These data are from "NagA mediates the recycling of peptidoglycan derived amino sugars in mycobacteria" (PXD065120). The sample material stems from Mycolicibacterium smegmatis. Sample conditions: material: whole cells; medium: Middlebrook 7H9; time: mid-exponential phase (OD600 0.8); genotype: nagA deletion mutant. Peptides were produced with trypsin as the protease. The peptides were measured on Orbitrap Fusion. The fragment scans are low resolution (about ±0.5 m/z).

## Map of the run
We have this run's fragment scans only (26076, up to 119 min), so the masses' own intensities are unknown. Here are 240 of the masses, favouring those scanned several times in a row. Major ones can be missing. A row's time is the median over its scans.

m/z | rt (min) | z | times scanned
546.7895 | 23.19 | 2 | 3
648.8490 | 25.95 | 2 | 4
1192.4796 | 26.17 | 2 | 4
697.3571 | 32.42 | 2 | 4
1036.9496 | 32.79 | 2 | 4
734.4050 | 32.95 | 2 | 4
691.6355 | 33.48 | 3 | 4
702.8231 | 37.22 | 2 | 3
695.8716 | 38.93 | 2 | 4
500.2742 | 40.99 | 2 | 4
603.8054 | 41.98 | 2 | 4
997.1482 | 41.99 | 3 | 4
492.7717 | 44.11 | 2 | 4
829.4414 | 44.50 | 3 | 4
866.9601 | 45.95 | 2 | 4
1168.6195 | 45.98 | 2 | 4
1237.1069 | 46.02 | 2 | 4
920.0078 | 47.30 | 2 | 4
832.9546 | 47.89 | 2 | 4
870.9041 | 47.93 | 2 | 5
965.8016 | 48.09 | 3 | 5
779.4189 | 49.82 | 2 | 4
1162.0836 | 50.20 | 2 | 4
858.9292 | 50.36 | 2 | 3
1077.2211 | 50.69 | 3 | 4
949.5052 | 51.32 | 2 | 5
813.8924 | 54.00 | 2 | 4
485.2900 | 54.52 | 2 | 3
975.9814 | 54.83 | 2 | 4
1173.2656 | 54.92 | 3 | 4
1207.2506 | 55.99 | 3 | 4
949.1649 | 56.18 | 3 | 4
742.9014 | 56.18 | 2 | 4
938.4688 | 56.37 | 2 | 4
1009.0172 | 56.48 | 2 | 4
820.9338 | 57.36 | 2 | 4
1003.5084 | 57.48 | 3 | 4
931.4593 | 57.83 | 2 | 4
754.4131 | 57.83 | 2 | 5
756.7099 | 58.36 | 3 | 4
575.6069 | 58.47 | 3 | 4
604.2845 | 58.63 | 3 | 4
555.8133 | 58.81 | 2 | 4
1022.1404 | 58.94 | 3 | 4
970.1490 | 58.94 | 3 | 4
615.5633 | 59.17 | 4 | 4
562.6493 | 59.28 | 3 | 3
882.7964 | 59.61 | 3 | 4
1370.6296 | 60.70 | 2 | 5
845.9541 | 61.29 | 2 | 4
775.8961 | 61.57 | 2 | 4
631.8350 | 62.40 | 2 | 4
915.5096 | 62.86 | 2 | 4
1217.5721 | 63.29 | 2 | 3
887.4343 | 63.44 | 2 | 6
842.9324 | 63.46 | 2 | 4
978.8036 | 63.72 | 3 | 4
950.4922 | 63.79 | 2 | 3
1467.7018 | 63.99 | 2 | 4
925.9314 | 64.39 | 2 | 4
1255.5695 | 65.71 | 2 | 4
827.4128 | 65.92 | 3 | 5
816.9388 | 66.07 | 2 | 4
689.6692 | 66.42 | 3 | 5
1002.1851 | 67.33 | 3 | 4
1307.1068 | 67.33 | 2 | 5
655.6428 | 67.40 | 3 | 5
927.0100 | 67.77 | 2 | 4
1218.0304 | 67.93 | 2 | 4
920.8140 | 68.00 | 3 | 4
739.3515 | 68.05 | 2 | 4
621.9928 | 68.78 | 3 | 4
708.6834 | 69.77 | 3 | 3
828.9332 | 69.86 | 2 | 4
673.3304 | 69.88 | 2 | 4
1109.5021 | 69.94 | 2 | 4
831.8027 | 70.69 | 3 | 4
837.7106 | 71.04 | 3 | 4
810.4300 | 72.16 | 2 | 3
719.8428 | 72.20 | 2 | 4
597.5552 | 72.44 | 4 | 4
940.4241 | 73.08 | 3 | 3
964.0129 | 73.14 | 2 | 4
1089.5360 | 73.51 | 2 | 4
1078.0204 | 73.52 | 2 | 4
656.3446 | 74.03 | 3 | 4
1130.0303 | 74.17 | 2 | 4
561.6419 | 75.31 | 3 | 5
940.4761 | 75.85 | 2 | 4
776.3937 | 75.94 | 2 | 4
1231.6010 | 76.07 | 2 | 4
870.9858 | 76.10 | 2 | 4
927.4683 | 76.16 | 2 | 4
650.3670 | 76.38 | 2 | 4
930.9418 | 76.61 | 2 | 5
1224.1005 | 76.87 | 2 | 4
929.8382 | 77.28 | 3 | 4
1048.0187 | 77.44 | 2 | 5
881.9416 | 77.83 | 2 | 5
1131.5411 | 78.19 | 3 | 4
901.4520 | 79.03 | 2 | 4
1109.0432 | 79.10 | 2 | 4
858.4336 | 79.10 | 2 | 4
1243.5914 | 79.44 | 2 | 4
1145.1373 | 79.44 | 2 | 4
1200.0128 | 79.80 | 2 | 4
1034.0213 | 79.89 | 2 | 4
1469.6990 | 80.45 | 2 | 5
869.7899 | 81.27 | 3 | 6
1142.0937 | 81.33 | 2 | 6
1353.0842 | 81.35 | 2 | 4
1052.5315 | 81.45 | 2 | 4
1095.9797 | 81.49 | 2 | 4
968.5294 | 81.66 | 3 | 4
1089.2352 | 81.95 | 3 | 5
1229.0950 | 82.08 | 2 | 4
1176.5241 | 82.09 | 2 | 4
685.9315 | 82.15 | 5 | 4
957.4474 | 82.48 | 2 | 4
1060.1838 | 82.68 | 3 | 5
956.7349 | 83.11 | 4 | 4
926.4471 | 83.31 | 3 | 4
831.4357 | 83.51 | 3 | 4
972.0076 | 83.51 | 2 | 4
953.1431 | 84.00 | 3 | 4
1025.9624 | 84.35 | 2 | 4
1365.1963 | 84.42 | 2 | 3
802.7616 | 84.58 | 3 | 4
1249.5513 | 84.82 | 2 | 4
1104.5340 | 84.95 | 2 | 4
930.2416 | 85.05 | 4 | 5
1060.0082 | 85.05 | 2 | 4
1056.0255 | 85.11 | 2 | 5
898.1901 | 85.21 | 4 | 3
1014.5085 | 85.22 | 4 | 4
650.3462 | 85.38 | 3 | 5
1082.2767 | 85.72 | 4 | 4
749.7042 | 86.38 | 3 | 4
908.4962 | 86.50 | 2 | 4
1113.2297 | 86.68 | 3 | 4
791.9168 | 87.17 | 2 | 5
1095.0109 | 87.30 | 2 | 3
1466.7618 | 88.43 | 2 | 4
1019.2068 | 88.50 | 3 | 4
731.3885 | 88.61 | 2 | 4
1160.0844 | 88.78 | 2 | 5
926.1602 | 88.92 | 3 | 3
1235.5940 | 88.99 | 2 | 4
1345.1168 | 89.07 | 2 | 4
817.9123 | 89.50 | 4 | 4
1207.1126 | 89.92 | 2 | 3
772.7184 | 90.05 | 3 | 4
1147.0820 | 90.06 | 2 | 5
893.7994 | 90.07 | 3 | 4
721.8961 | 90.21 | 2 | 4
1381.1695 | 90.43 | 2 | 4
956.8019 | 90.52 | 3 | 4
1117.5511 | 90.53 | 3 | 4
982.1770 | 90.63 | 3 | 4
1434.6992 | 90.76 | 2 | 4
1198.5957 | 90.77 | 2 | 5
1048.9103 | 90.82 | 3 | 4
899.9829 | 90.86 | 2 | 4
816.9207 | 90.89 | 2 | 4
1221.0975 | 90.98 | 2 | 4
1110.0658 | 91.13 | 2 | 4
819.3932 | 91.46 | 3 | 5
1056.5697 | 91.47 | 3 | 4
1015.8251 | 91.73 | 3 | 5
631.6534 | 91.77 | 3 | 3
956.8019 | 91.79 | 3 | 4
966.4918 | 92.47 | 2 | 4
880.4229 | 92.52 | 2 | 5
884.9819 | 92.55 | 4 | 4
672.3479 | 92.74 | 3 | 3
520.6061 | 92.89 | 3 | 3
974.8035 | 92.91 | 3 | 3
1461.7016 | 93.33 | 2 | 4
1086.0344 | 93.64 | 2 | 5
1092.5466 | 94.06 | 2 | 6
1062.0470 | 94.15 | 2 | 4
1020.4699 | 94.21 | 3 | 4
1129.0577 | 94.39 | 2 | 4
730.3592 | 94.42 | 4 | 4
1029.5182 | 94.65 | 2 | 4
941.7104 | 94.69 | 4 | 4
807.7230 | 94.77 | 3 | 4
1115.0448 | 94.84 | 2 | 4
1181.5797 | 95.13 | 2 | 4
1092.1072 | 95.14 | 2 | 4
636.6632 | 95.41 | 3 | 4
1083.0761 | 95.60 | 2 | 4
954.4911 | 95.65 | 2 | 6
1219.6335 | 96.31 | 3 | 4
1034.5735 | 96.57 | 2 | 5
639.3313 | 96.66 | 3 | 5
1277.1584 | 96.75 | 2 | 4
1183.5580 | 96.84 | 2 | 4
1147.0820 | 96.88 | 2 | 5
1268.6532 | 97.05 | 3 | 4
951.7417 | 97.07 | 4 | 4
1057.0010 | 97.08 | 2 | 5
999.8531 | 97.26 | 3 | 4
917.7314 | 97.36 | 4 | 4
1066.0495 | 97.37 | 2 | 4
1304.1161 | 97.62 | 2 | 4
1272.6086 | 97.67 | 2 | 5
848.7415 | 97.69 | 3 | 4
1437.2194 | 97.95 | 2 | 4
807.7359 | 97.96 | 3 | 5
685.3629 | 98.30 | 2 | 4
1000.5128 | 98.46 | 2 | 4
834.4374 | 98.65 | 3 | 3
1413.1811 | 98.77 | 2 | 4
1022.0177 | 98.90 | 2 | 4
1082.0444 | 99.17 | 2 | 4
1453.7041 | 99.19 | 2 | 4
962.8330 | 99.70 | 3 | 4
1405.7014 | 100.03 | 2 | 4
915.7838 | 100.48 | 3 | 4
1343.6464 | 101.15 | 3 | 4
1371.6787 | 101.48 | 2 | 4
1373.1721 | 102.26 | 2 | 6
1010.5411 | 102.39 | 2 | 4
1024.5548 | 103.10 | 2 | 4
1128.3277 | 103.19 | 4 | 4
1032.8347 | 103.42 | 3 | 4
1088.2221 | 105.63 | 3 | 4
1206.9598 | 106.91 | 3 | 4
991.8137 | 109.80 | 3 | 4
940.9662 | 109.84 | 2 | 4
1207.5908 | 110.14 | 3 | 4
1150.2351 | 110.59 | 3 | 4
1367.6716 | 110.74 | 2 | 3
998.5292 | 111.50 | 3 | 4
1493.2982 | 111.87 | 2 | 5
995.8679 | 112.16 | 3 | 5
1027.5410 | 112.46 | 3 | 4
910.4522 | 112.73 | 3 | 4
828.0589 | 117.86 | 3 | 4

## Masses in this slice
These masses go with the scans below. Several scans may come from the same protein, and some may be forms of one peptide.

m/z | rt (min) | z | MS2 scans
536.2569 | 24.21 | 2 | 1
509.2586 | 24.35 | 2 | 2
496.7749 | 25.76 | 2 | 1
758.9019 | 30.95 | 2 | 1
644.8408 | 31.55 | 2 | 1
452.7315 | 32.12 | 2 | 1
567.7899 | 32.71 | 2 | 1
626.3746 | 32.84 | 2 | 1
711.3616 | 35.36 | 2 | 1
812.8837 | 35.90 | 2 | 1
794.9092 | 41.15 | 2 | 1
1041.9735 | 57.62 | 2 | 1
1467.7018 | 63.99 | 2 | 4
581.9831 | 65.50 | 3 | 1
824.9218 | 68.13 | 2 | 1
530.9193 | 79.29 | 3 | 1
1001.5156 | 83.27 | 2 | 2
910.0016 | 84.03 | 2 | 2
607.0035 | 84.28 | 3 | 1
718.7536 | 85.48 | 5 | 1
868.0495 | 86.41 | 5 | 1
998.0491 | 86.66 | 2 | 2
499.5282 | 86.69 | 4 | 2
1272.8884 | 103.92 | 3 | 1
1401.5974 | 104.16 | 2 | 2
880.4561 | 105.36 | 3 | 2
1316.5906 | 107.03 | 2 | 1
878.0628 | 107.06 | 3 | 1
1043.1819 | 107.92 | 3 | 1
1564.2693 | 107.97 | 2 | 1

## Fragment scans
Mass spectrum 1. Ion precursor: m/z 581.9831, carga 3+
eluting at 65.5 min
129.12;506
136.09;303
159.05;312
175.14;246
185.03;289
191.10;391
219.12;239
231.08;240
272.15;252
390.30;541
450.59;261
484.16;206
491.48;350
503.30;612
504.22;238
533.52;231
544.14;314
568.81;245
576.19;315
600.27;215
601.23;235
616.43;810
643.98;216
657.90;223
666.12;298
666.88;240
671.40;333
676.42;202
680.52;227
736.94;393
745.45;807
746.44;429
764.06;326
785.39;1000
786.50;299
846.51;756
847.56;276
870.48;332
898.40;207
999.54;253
Ion assignments: y1 at 175.14 | b2 at 272.15 | y3 at 390.30 | b9-H2O²⁺ at 491.48 | y4 at 503.30 | y4 iso1 at 504.22 | prec-H2O³⁺ at 576.19 | y5 at 616.43 | b6 at 671.40 | y12²⁺ at 680.52 | y13²⁺ at 736.94 | y6 at 745.45 | y6 iso1 at 746.44 | b7 or b14²⁺ at 785.39 | y7 at 846.51 | y7 iso1 at 847.56 | b8 at 898.40 | b9 at 999.54
Proposed peptide: DRLQTGNLTELINTR
Estimated probability: 99%

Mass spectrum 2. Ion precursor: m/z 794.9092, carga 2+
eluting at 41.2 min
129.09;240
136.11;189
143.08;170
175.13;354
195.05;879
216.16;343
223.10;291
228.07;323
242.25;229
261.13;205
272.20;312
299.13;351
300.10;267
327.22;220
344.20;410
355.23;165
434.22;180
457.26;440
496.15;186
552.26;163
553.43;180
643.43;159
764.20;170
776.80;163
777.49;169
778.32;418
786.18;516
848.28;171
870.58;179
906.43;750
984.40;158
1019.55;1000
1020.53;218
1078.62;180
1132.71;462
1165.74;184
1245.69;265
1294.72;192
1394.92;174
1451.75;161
Ion assignments: y1 at 175.13 | b2 at 195.05 | b9-H2O at 778.32 | prec-H2O²⁺ at 786.18 | y8 at 906.43 | y10 at 1078.62 | y11 at 1165.74 | y14 at 1394.92 | y15 at 1451.75
Proposed peptide: HGTGASTALMTATLTR
Estimated probability: 90%

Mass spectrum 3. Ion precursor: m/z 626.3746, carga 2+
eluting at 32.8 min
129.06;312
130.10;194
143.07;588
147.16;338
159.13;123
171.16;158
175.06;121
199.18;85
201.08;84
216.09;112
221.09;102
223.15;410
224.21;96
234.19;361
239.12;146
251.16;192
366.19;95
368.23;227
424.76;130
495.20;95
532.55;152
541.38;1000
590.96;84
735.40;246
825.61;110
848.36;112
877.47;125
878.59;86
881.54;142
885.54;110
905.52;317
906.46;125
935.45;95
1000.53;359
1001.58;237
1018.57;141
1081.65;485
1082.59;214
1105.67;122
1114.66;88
Ion assignments: y1-H2O at 129.06 | a2 at 143.07 | y1 at 147.16 | b2 at 171.16 | y2-H2O at 216.09 | y2 at 234.19 | b3-NH3 at 251.16 | b5 at 495.20 | y10²⁺ at 541.38 | y11²⁺ at 590.96 | b9 at 905.52 | b9 iso1 at 906.46 | b10-H2O at 1000.53 | b10 at 1018.57 | y10 at 1081.65 | y10 iso1 at 1082.59 | b11 at 1105.67
Proposed peptide: AVPARPALELSK
Estimated probability: 99%

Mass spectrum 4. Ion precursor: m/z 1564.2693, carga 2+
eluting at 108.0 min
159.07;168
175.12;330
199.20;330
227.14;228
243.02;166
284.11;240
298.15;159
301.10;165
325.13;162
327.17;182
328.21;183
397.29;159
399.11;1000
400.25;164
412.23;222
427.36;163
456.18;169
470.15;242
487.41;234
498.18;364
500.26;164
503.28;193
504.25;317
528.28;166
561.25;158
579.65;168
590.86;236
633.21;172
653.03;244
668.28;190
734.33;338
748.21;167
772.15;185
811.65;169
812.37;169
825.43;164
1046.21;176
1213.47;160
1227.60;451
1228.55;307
Ion assignments: imm(W) at 159.07 | a2 at 199.20 | b2 at 227.14 | b3 at 298.15 | y3-NH3 at 301.10 | b4 at 427.36 | y4 at 504.25 | y5 at 633.21 | y6 at 734.33 | b7 at 825.43 | y10 at 1227.60 | y10 iso1 at 1228.55
Proposed peptide: LIAEPWDVGPGGYQVGNFPPLWTEWNGK
Estimated probability: 90%

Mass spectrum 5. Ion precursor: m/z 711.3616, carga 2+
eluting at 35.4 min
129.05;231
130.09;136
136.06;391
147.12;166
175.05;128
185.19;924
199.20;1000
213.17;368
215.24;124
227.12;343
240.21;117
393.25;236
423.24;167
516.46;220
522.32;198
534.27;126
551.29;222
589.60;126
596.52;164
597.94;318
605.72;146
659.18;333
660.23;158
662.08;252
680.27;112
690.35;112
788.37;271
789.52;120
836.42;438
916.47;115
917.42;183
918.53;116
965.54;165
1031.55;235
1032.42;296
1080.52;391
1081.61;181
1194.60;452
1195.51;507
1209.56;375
Ion assignments: y1-H2O at 129.05 | y1 at 147.12 | a2 at 185.19 | b2 at 213.17 | y3 at 423.24 | y4-NH3 at 534.27 | y4 at 551.29 | y10-H2O²⁺ at 596.52 | y11²⁺ at 662.08 | y5 at 680.27 | y7 at 836.42 | y8 at 965.54 | y9 at 1080.52 | y9 iso1 at 1081.61 | y10 at 1209.56
Proposed peptide: VLEDEGVEKFEK
Estimated probability: 99%

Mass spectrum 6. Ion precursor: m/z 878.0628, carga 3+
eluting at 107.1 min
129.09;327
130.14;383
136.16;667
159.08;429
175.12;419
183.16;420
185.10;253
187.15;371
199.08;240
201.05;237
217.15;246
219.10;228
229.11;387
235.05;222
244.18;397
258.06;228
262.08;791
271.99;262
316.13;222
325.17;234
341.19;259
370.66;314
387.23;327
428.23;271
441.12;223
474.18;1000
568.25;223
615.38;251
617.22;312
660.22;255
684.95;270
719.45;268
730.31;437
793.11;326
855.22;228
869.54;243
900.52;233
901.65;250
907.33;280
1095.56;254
Ion assignments: imm(Y) at 136.16 | imm(W) at 159.08 | y1 at 175.12 | b2 at 185.10 | y2 at 262.08 | y4 at 474.18 | y7 at 793.11 | y8 at 907.33
Proposed peptide: AIDGQFDWGQPLFSYNFGDPDSR
Estimated probability: 90%

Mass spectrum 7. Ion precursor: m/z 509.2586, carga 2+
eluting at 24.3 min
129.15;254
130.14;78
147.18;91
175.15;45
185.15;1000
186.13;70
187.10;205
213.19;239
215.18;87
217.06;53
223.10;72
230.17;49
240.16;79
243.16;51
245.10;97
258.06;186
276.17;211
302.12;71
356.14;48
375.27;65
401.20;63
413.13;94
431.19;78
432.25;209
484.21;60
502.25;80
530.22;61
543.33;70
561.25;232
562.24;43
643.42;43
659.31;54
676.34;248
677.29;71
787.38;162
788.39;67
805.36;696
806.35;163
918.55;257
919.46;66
Compared with scan 5, the neutral mass is about 404.21 Da lighter. Recurring here: that scan's b2 and y1. Moved by the same mass: scan 5's y5 to 276.17 (y2 here), y7 to 432.25 (y4 here), y8 to 561.25 (y5 here), y9 to 676.34 (y6 here), y10 to 805.36 (y7 here).
Ion assignments: y1-H2O at 129.15 | y1 at 147.18 | a2 at 185.15 | b2 at 213.19 | y2-H2O at 258.06 | y2 at 276.17 | y3 at 375.27 | y4 at 432.25 | y5-H2O at 543.33 | y5 at 561.25 | y5 iso1 at 562.24 | b6 at 643.42 | y6-NH3 at 659.31 | y6 at 676.34 | y6 iso1 at 677.29 | y7-H2O at 787.38 | y7 at 805.36 | y7 iso1 at 806.35 | y8 at 918.55 | y8 iso1 at 919.46
Proposed peptide: VLEDEGVEK
Estimated probability: 99%

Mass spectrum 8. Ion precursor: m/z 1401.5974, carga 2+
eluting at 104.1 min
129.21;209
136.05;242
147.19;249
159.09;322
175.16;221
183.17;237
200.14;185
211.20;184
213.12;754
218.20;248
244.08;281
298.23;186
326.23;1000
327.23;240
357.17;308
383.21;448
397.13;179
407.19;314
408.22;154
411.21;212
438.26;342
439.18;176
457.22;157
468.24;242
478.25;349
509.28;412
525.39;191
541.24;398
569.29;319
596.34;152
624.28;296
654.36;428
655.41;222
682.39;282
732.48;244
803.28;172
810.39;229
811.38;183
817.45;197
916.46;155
Ion assignments: y1-H2O at 129.21 | imm(Y) at 136.05 | y1 at 147.19 | imm(W) at 159.09 | a2 at 183.17 | y2-H2O at 200.14 | b2 at 211.20 | y2 at 218.20 | a3 at 298.23 | b3 at 326.23 | a4 at 411.21 | y4 at 438.26 | a5 at 468.24 | b5-H2O at 478.25 | y5 at 509.28 | y6 at 624.28 | a6 at 654.36 | b6 at 682.39 | y7 at 810.39 | a7 at 817.45 | b8 at 916.46
Proposed peptide: LPDIGWYAPDGSEMTDEDWDAGYAK
Estimated probability: 90%

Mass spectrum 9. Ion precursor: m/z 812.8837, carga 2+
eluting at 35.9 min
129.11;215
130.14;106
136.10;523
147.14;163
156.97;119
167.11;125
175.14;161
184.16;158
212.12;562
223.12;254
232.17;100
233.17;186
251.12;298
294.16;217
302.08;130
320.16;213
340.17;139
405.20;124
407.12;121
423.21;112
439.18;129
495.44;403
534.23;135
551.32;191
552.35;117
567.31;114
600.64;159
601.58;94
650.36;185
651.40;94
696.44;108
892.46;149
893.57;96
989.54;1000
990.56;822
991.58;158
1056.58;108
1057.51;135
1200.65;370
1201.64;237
Ion assignments: y1-H2O at 129.11 | y1 at 147.14 | a2 at 223.12 | b2-H2O at 233.17 | b2 at 251.12 | y2 at 294.16 | b3-H2O at 320.16 | y3-H2O at 405.20 | b4-H2O at 407.12 | y3 at 423.21 | y9²⁺ at 495.44 | y4-NH3 at 534.23 | y4 at 551.32 | y5 at 650.36 | y5 iso1 at 651.40 | y8 at 892.46 | y8 iso1 at 893.57 | y9 at 989.54 | b11-H2O at 1056.58 | b11-NH3 at 1057.51 | y11 at 1200.65 | y11 iso1 at 1201.64
Proposed peptide: YSSSPNPGGQVQEFK
Estimated probability: 99%

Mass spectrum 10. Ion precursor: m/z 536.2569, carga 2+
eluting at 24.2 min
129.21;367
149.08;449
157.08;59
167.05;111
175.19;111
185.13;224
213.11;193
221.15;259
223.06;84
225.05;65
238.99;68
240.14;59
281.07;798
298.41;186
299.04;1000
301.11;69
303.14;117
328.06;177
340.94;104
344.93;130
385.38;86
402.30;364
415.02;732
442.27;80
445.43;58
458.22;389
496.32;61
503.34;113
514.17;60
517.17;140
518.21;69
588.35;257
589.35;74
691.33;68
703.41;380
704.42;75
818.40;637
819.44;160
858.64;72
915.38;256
Ion assignments: a2 at 129.21 | y1 at 175.19 | y2 at 303.14 | y3 at 402.30 | y8²⁺ at 458.22 | y4 at 517.17 | y5 at 588.35 | y5 iso1 at 589.35 | y6 at 703.41 | y6 iso1 at 704.42 | y7 at 818.40 | y7 iso1 at 819.44 | y8 at 915.38
Proposed peptide: GVPDDADVQR
Estimated probability: 99%

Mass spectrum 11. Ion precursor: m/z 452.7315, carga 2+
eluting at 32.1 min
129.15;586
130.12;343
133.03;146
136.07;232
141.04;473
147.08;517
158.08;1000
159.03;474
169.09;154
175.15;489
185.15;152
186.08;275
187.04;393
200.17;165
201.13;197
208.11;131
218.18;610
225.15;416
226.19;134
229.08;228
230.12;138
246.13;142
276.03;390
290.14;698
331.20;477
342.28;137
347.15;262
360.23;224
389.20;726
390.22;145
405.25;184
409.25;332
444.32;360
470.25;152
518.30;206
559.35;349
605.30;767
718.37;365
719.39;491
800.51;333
Ion assignments: y1-H2O at 129.15 | y1 at 147.08 | a2 at 158.08 | b2-NH3 at 169.09 | b2 at 186.08 | y2-H2O at 200.17 | y2-NH3 at 201.13 | y2 at 218.18 | y3 at 331.20 | y6²⁺ at 360.23 | y4 at 444.32 | y5 at 559.35 | y6 at 719.39
Proposed peptide: NAC[+57.0215]DLLAK
Estimated probability: 99%

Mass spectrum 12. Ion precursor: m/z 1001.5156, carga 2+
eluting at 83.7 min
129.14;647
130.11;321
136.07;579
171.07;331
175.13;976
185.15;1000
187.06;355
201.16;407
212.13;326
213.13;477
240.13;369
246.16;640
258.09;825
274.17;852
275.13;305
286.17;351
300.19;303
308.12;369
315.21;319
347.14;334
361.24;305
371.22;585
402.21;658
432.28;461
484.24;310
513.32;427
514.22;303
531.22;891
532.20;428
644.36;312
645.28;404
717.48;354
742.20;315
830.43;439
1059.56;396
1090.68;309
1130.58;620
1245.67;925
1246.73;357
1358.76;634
Ion assignments: y1-H2O at 129.14 | a2 at 246.16 | b2 at 274.17 | b3 at 402.21 | b4 at 531.22 | b5 at 644.36 | y6 at 645.28 | y8 at 830.43 | y10 at 1059.56 | y11 at 1130.58 | y12 at 1245.67 | y12 iso1 at 1246.73 | y13 at 1358.76
Proposed peptide: SWQELLDATQGQLDAAKK
Estimated probability: 99%

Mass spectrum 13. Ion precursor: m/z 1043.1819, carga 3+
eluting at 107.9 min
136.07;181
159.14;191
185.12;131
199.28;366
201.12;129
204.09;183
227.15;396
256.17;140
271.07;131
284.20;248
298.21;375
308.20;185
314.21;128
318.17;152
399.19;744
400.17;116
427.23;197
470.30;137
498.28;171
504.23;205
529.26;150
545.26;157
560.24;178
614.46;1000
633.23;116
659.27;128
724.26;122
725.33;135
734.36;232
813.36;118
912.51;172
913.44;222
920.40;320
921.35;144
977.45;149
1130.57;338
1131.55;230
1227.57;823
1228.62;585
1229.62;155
Same neutral mass as scan 4, in a different charge state and at about the same time. Recurring here: scan 4's b2, b3, b4, y4, y5, y6 and y10.
Ion assignments: imm(Y) at 136.07 | imm(W) at 159.14 | a2 at 199.28 | y2 at 204.09 | b2 at 227.15 | b3 at 298.21 | y3 at 318.17 | b4 at 427.23 | y4 at 504.23 | y10²⁺ at 614.46 | y5 at 633.23 | y6 at 734.36 | y7 at 920.40 | y7 iso1 at 921.35 | y9 at 1130.57 | y9 iso1 at 1131.55 | y10 at 1227.57 | y10 iso1 at 1228.62
Proposed peptide: LIAEPWDVGPGGYQVGNFPPLWTEWNGK
Estimated probability: 90%

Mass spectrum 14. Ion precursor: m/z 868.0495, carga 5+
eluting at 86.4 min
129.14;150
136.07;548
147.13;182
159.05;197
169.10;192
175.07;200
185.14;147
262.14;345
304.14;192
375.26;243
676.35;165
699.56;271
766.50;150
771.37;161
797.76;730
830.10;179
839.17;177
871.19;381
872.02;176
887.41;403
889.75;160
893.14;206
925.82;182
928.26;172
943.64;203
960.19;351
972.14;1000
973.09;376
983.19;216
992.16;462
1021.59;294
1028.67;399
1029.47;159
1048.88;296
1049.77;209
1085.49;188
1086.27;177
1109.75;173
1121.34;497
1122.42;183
Ion assignments: y1-H2O at 129.14 | imm(Y) at 136.07 | y1 at 147.13 | b2 at 159.05 | y2 at 262.14 | b3-H2O at 304.14 | y3 at 375.26 | y6 at 676.35 | y12²⁺ at 699.56 | b8 at 771.37 | y14²⁺ at 797.76 | b16²⁺ at 830.10 | y15²⁺ at 871.19 | b17²⁺ or y8-H2O at 887.41 | b18²⁺ at 943.64 | b19²⁺ at 972.14 | y17²⁺ at 992.16 | b20²⁺ at 1028.67 | b21²⁺ at 1085.49 | b22²⁺ at 1121.34
Proposed peptide: GTYAAVAHPAIVEHLQNLGINAIELM[+15.9949]PVHHFANDSTLIDK
Estimated probability: 90%

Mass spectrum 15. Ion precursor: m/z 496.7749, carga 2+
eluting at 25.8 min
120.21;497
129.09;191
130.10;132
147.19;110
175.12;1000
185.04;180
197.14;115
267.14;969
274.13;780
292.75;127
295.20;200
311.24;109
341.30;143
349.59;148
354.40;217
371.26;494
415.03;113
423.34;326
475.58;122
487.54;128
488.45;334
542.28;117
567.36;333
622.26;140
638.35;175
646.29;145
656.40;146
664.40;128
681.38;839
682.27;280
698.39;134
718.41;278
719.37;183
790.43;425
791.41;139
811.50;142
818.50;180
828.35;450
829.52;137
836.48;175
Ion assignments: y1 at 175.12 | a2 at 267.14 | y2 at 274.13 | y5²⁺ at 292.75 | b2 at 295.20 | y3 at 371.26 | y7²⁺ at 423.34 | y5-NH3 at 567.36 | b5 at 622.26 | y6-NH3 at 681.38 | y6-NH3 iso1 at 682.27 | y6 at 698.39 | b7 at 818.50
Proposed peptide: FFNGRPVR
Estimated probability: 99%

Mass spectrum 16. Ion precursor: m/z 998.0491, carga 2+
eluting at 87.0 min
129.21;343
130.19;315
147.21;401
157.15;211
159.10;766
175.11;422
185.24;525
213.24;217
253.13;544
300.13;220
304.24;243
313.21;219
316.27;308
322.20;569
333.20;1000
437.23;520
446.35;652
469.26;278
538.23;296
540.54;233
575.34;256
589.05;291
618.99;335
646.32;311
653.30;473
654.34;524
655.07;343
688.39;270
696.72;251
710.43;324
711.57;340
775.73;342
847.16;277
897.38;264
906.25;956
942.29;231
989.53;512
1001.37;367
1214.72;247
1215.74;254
Ion assignments: y1-H2O at 129.21 | y1 at 147.21 | a2 at 157.15 | imm(W) at 159.10 | b2 at 185.24 | b3-H2O at 304.24 | b3 at 322.20 | y2 at 333.20 | b4 at 437.23 | y3 at 446.35 | b5 at 538.23 | y4 at 575.34 | b11²⁺ at 618.99 | b6 at 653.30 | b12²⁺ at 654.34 | y5 at 688.39 | y15²⁺ at 906.25 | prec-H2O²⁺ at 989.53 | y10 at 1214.72
Proposed peptide: LAHDTDKTILQAIELWK
Estimated probability: 99%

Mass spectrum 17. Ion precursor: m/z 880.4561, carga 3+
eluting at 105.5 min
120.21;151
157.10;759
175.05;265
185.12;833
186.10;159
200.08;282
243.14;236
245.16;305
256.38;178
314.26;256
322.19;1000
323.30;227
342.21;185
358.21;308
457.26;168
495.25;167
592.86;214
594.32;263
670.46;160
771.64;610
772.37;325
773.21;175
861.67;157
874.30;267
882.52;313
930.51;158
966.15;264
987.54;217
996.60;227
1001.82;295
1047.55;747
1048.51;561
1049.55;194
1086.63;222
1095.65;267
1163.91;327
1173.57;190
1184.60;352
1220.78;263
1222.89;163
Ion assignments: y1-H2O at 157.10 | y1 at 175.05 | b2 at 200.08 | b3 at 314.26 | y8²⁺ at 495.25 | b18²⁺ at 882.52 | y17²⁺ at 930.51 | y18²⁺ at 966.15 | y19²⁺ at 1001.82 | y22²⁺ at 1163.91 | y23²⁺ at 1220.78
Proposed peptide: AQNPNLAALSAAGVSVWLDDLSRDR
Estimated probability: 90%

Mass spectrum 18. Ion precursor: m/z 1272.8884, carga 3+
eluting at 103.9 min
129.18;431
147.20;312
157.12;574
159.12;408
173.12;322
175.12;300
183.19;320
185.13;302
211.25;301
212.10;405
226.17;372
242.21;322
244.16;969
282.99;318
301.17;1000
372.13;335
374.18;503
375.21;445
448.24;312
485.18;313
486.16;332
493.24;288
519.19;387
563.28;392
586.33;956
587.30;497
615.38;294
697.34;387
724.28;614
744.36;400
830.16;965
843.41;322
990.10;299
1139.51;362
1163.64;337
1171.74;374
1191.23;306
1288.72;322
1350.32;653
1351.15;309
Ion assignments: y1-H2O at 129.18 | y1 at 147.20 | a2 at 157.12 | imm(W) at 159.12 | b2 at 185.13 | y2-H2O at 226.17 | y2 at 244.16 | b5 at 485.18 | y5 at 586.33 | b6-NH3 at 615.38 | y7 at 744.36 | y21²⁺ at 1171.74 | y24²⁺ at 1350.32
Proposed peptide: AIDGQFDWGQPLFSYNFGDPDSRNDDDSAPNMPK
Estimated probability: 90%

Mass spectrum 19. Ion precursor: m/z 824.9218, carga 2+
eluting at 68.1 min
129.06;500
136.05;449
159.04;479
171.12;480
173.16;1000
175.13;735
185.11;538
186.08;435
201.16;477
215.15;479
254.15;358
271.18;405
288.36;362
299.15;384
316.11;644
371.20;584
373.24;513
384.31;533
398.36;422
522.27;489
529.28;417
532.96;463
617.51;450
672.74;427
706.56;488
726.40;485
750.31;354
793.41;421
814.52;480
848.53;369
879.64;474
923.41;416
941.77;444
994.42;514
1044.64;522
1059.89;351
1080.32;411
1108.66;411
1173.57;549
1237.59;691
Ion assignments: imm(Y) at 136.05 | b2 at 171.12 | y2 at 215.15 | a4 at 271.18 | b4 at 299.15 | y3 at 371.20 | a5 at 384.31 | y7 at 879.64 | y8 at 994.42 | y9 at 1108.66 | y10 at 1237.59
Proposed peptide: LGAGIENDYVM[+15.9949]VRPV
Estimated probability: 99%

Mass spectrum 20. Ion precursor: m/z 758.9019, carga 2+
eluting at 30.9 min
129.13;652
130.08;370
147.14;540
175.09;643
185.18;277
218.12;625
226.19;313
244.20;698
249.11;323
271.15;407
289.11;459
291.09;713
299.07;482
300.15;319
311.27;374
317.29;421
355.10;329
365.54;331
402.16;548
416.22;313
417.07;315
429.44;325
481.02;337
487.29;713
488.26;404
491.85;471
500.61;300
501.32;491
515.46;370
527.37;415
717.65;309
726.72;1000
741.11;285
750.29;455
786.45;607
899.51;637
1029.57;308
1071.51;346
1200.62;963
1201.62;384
Ion assignments: y1-H2O at 129.13 | y1 at 147.14 | y2 at 218.12 | b2-H2O at 226.19 | b2 at 244.20 | y3 at 317.29 | b9²⁺ or y10-NH3²⁺ at 500.61 | b4 at 501.32 | prec-H2O²⁺ at 750.29 | b7 at 786.45 | b8 at 899.51 | b10 at 1071.51 | b11 at 1200.62 | b11 iso1 at 1201.62
Proposed peptide: SRQEDAVITAEVAK
Estimated probability: 99%

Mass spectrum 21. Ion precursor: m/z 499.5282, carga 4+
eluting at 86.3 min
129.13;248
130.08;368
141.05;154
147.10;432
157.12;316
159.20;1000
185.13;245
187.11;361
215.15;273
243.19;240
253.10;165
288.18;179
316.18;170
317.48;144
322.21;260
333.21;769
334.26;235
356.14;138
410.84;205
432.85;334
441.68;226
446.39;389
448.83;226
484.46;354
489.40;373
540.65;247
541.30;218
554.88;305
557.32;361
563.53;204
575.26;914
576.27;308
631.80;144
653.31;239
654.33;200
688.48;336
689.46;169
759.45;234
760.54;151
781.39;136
The same neutral mass as scan 16, in a different charge state. Shared peaks include that scan's b2, b3, b6, y1, y2, y3, y4 and y5.
Ion assignments: y1-H2O at 129.13 | y1 at 147.10 | a2 at 157.12 | imm(W) at 159.20 | b2 at 185.13 | y4²⁺ at 288.18 | y2-NH3 at 316.18 | b3 at 322.21 | y2 at 333.21 | b8-H2O²⁺ at 432.85 | b8²⁺ at 441.68 | y3 at 446.39 | b9-H2O²⁺ at 489.40 | b10²⁺ at 554.88 | y9²⁺ at 557.32 | y4 at 575.26 | y4 iso1 at 576.27 | b6 at 653.31 | y5 at 688.48 | y5 iso1 at 689.46 | y6 at 759.45 | b7 at 781.39
Proposed peptide: LAHDTDKTILQAIELWK
Estimated probability: 99%

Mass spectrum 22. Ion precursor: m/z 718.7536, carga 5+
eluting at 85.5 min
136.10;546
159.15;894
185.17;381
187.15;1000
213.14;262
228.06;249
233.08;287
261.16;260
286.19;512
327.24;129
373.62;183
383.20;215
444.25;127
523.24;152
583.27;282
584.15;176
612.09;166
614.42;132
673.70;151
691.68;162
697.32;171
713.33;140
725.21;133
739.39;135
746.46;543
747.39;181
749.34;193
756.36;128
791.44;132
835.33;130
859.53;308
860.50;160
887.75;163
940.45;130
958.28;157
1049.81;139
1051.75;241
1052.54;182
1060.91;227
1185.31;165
Ion assignments: imm(Y) at 136.10 | imm(W) at 159.15 | b2 at 187.15 | b3 at 286.19 | y6²⁺ at 373.62 | y3 at 383.20 | y5 at 583.27 | y6 at 746.46 | y6 iso1 at 747.39 | b7-NH3 at 756.36 | y7 at 859.53 | y7 iso1 at 860.50 | y18²⁺ at 1049.81 | y21²⁺ at 1185.31
Proposed peptide: SVVINPYFDWGVDRPPSHDYADTVIYEAHVK
Estimated probability: 90%

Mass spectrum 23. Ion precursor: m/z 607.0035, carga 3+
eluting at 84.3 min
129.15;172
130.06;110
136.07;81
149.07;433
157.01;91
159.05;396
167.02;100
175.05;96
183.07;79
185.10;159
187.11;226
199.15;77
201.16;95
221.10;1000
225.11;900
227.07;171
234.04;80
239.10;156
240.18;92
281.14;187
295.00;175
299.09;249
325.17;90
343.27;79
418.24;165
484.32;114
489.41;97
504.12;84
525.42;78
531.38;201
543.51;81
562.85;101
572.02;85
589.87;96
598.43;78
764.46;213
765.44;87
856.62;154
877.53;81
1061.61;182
Ion assignments: y1-H2O at 129.15 | a2 at 159.05 | b2 at 187.11 | y2 at 234.04 | b4-H2O at 325.17 | b4 at 343.27 | y4 at 418.24 | y5 at 489.41 | b6-H2O at 525.42 | y10²⁺ at 531.38 | y7 at 764.46 | y7 iso1 at 765.44 | y8 at 877.53 | y10 at 1061.61
Proposed peptide: SVVGVTTNPSIFQAALSK
Estimated probability: 99%

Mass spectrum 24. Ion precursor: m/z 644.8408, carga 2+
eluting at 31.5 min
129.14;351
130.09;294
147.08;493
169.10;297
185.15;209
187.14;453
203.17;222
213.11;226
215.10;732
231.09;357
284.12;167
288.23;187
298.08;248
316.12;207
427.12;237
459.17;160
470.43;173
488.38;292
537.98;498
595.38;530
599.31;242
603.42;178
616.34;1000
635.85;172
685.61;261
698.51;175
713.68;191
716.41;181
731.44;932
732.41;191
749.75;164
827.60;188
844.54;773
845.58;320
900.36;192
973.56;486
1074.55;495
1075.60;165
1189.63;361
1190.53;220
Ion assignments: y1-H2O at 129.14 | y1 at 147.08 | a2 at 187.14 | b2 at 215.10 | a3 at 288.23 | b3-H2O at 298.08 | b3 at 316.12 | b4-H2O at 427.12 | y9²⁺ at 537.98 | y10²⁺ at 595.38 | y5-NH3 at 599.31 | y5 at 616.34 | prec-H2O²⁺ at 635.85 | y6 at 731.44 | y6 iso1 at 732.41 | y7 at 844.54 | y7 iso1 at 845.58 | b8 at 900.36 | y8 at 973.56 | y9 at 1074.55 | y9 iso1 at 1075.60 | y10 at 1189.63 | y10 iso1 at 1190.53
Proposed peptide: VDTEIDARLEK
Estimated probability: 99%

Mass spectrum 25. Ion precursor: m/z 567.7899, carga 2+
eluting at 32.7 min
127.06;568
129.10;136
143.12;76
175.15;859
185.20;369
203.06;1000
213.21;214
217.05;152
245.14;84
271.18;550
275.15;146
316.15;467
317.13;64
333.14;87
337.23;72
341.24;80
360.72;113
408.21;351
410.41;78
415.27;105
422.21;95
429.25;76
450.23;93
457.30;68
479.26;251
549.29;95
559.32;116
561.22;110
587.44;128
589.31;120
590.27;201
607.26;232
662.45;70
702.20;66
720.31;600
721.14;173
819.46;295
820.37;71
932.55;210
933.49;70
Ion assignments: a2 at 175.15 | b2-H2O at 185.20 | b2 at 203.06 | y2 at 271.18 | b3 at 316.15 | y6²⁺ at 360.72 | y3 at 408.21 | y7²⁺ at 410.41 | b4 at 415.27 | y4 at 479.26 | y5-H2O at 589.31 | y5-NH3 at 590.27 | y5 at 607.26 | y6 at 720.31 | y6 iso1 at 721.14 | y7 at 819.46 | y7 iso1 at 820.37 | y8 at 932.55 | y8 iso1 at 933.49
Proposed peptide: AMLVLQAHHD
Estimated probability: 99%

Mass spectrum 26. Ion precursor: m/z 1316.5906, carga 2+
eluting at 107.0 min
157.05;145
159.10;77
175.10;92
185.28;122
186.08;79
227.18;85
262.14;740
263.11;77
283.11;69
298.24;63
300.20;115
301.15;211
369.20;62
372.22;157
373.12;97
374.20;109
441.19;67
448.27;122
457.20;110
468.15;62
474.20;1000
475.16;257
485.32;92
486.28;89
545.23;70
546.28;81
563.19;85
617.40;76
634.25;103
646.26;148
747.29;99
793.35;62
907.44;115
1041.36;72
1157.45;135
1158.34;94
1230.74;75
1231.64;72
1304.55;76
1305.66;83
Same neutral mass as scan 6, in a different charge state and at about the same time. Recurring here: that scan's b2, y1, y2, y4, y7 and y8.
Ion assignments: y1-H2O or a2 at 157.05 | imm(W) at 159.10 | y1 at 175.10 | b2 at 185.28 | y2 at 262.14 | b3-NH3 at 283.11 | b3 at 300.20 | a5 or y4-NH3 at 457.20 | b5-NH3 at 468.15 | y4 at 474.20 | y4 iso1 at 475.16 | b5 at 485.32 | y6 at 646.26 | b7 at 747.29 | y7 at 793.35 | y8 at 907.44 | y10 at 1157.45 | y10 iso1 at 1158.34 | y11 at 1304.55
Proposed peptide: AIDGQFDWGQPLFSYNFGDPDSR
Estimated probability: 99%

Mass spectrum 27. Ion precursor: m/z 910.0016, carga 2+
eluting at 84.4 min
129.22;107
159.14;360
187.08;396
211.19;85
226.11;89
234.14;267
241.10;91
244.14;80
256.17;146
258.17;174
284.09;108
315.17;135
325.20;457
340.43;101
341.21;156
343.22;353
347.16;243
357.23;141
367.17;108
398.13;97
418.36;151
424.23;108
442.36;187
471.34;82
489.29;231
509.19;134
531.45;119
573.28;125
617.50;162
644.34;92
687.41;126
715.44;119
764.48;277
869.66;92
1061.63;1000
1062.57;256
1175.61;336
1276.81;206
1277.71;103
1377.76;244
Same neutral mass as scan 23, in a different charge state and at about the same time. Shared peaks include scan 23's b2, b4, y2, y4, y5, y7, y10 and y10²⁺.
Ion assignments: y1-H2O at 129.22 | a2 at 159.14 | b2 at 187.08 | y2 at 234.14 | a3 at 258.17 | a4 at 315.17 | b4-H2O at 325.20 | b4 at 343.22 | y3 at 347.16 | y4 at 418.36 | b5-H2O at 424.23 | b5 at 442.36 | y5-H2O at 471.34 | y5 at 489.29 | y10²⁺ at 531.45 | y6 at 617.50 | b7 at 644.34 | y7 at 764.48 | y10 at 1061.63 | y10 iso1 at 1062.57 | y11 at 1175.61 | y12 at 1276.81 | y12 iso1 at 1277.71 | y13 at 1377.76
Proposed peptide: SVVGVTTNPSIFQAALSK
Estimated probability: 98%

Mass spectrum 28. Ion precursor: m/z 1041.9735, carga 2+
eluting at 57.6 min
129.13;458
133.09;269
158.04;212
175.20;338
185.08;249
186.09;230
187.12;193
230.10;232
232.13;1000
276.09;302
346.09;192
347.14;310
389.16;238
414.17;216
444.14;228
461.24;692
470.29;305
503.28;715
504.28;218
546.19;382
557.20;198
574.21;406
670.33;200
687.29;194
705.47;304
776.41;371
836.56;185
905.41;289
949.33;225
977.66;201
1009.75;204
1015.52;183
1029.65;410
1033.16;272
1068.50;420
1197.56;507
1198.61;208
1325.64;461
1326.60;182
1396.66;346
Relative to scan 11, the neutral mass is about 1178.48 Da heavier. The peaks in common include that scan's b2. Moved by the same mass, divided by the ion's charge: scan 11's y1 to 1325.64 (y12 here), y2 to 1396.66 (y13 here), y6²⁺ to 949.33 (y17²⁺ here).
Ion assignments: a2 or y1-NH3 at 158.04 | y1 at 175.20 | b2 at 186.09 | y2 at 232.13 | b3 at 346.09 | y3 at 347.14 | b4-NH3 at 444.14 | b4 at 461.24 | y5 at 503.28 | y5 iso1 at 504.28 | b5-NH3 at 557.20 | b5 at 574.21 | b6-NH3 at 670.33 | b6 or y7-H2O at 687.29 | y7 at 705.47 | y8 at 776.41 | y9 at 905.41 | y17²⁺ at 949.33 | b9 at 1015.52 | prec-H2O²⁺ at 1033.16 | y10 at 1068.50 | y11 at 1197.56 | y11 iso1 at 1198.61 | y12 at 1325.64 | y12 iso1 at 1326.60 | y13 at 1396.66
Proposed peptide: NAC[+57.0215]DLLAKEYEASDGVDGR
Estimated probability: 99%

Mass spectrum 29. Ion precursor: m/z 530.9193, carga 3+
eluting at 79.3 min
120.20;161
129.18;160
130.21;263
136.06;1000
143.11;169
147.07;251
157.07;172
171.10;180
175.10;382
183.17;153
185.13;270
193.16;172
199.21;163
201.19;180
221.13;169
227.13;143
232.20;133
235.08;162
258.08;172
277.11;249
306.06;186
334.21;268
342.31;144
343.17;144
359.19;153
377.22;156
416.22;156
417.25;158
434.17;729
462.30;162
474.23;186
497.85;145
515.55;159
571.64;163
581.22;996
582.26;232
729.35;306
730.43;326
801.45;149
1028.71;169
Ion assignments: imm(F) at 120.20 | imm(Y) at 136.06 | a2 or y1-H2O at 157.07 | y1 at 175.10 | b2 at 185.13 | y3-H2O at 359.19 | y3 at 377.22 | y4-H2O at 416.22 | y4-NH3 at 417.25 | y4 at 434.17 | a5 at 462.30 | y5 at 581.22 | y5 iso1 at 582.26 | y13-H2O²⁺ at 730.43
Proposed peptide: LAYAAYEEVFGSDR
Estimated probability: 90%

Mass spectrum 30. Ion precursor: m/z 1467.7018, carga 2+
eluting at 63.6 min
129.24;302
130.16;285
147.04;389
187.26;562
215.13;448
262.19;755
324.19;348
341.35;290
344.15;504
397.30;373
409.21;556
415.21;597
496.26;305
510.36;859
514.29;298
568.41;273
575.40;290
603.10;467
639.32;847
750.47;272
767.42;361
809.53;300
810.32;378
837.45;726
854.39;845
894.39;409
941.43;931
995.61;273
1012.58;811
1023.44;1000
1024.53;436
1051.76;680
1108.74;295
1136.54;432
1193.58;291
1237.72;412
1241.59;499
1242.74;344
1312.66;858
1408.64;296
Ion assignments: y1 at 147.04 | a2 at 187.26 | b2 at 215.13 | y2 at 262.19 | b3 at 344.15 | b4-H2O at 397.30 | y3 at 409.21 | b4 at 415.21 | b5-H2O at 496.26 | y4 at 510.36 | b5 at 514.29 | y5 at 639.32 | y6-NH3 at 750.47 | y6 at 767.42 | b8 at 837.45 | y7 at 854.39 | b9 at 894.39 | y8 at 941.43 | a10 at 995.61 | y9 at 1012.58 | b10 at 1023.44 | b10 iso1 at 1024.53 | b11 at 1136.54 | b12 at 1237.72 | y12 at 1241.59 | y12 iso1 at 1242.74 | y13 at 1312.66 | b14 at 1408.64
Proposed peptide: TLEAVADHGEITGNTIAGTAASSQETFDK
Estimated probability: 99%

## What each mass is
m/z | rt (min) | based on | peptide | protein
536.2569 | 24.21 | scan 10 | GVPDDADVQR | GCN5-related N-acetyltransferase (I7FKA4)
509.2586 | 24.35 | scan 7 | VLEDEGVEK | tal
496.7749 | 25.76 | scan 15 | FFNGRPVR | glgX
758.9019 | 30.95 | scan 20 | SRQEDAVITAEVAK | PAS/PAC sensor protein (I7FDL9)
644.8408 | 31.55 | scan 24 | VDTEIDARLEK | tal
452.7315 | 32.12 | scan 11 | NAC[+57.0215]DLLAK | tal
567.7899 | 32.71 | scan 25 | AMLVLQAHHD | glgX
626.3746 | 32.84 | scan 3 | AVPARPALELSK | GCN5-related N-acetyltransferase (I7FKA4)
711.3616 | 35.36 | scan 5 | VLEDEGVEKFEK | tal
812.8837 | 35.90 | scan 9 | YSSSPNPGGQVQEFK | glgX
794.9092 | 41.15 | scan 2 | HGTGASTALMTATLTR | GCN5-related N-acetyltransferase (I7FKA4)
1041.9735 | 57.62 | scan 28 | NAC[+57.0215]DLLAKEYEASDGVDGR | tal
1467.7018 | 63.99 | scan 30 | TLEAVADHGEITGNTIAGTAASSQETFDK | tal
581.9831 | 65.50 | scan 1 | DRLQTGNLTELINTR | tal
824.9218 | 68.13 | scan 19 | LGAGIENDYVM[+15.9949]VRPV | GCN5-related N-acetyltransferase (I7FKA4)
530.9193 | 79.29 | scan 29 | LAYAAYEEVFGSDR | tal
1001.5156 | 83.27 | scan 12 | SWQELLDATQGQLDAAKK | tal
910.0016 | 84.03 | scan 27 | SVVGVTTNPSIFQAALSK | tal
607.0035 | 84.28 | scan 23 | SVVGVTTNPSIFQAALSK | tal
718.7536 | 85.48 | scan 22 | SVVINPYFDWGVDRPPSHDYADTVIYEAHVK | glgX
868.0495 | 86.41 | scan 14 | GTYAAVAHPAIVEHLQNLGINAIELM[+15.9949]PVHHFANDSTLIDK | glgX
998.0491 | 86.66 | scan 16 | LAHDTDKTILQAIELWK | tal
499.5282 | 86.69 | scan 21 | LAHDTDKTILQAIELWK | tal
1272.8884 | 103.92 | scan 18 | AIDGQFDWGQPLFSYNFGDPDSRNDDDSAPNMPK | glgX
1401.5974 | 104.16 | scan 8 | LPDIGWYAPDGSEMTDEDWDAGYAK | glgX
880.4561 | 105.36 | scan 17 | AQNPNLAALSAAGVSVWLDDLSRDR | tal
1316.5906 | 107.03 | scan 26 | AIDGQFDWGQPLFSYNFGDPDSR | glgX
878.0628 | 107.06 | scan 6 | AIDGQFDWGQPLFSYNFGDPDSR | glgX
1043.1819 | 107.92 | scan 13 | LIAEPWDVGPGGYQVGNFPPLWTEWNGK | glgX
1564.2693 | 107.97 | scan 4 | LIAEPWDVGPGGYQVGNFPPLWTEWNGK | glgX

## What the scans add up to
- Scans 1, 5, 7, 11, 12, 16, 17, 21, 23, 24, 27, 28, 29 and 30: 12 peptides of Transaldolase (tal, A0QWX9). These scans cover residues 2-57, 89-107, 116-132, 209-219, 239-252, 300-328 and 342-371 of its 371 residues.
- Scans 2, 3, 10 and 19: 4 peptides of GCN5-related N-acetyltransferase (MSMEI_2720, I7FKA4). These scans cover residues 79-100, 108-123 and 162-176 of its 176 residues.
- Scans 4, 6, 8, 9, 13, 14, 15, 18, 22, 25 and 26: 9 peptides of Glycogen debranching enzyme GlgX (glgX, I7GFV2). These scans cover residues 102-166, 181-220, 240-254, 380-407, 581-588, 595-619 and 696-705 of its 705 residues.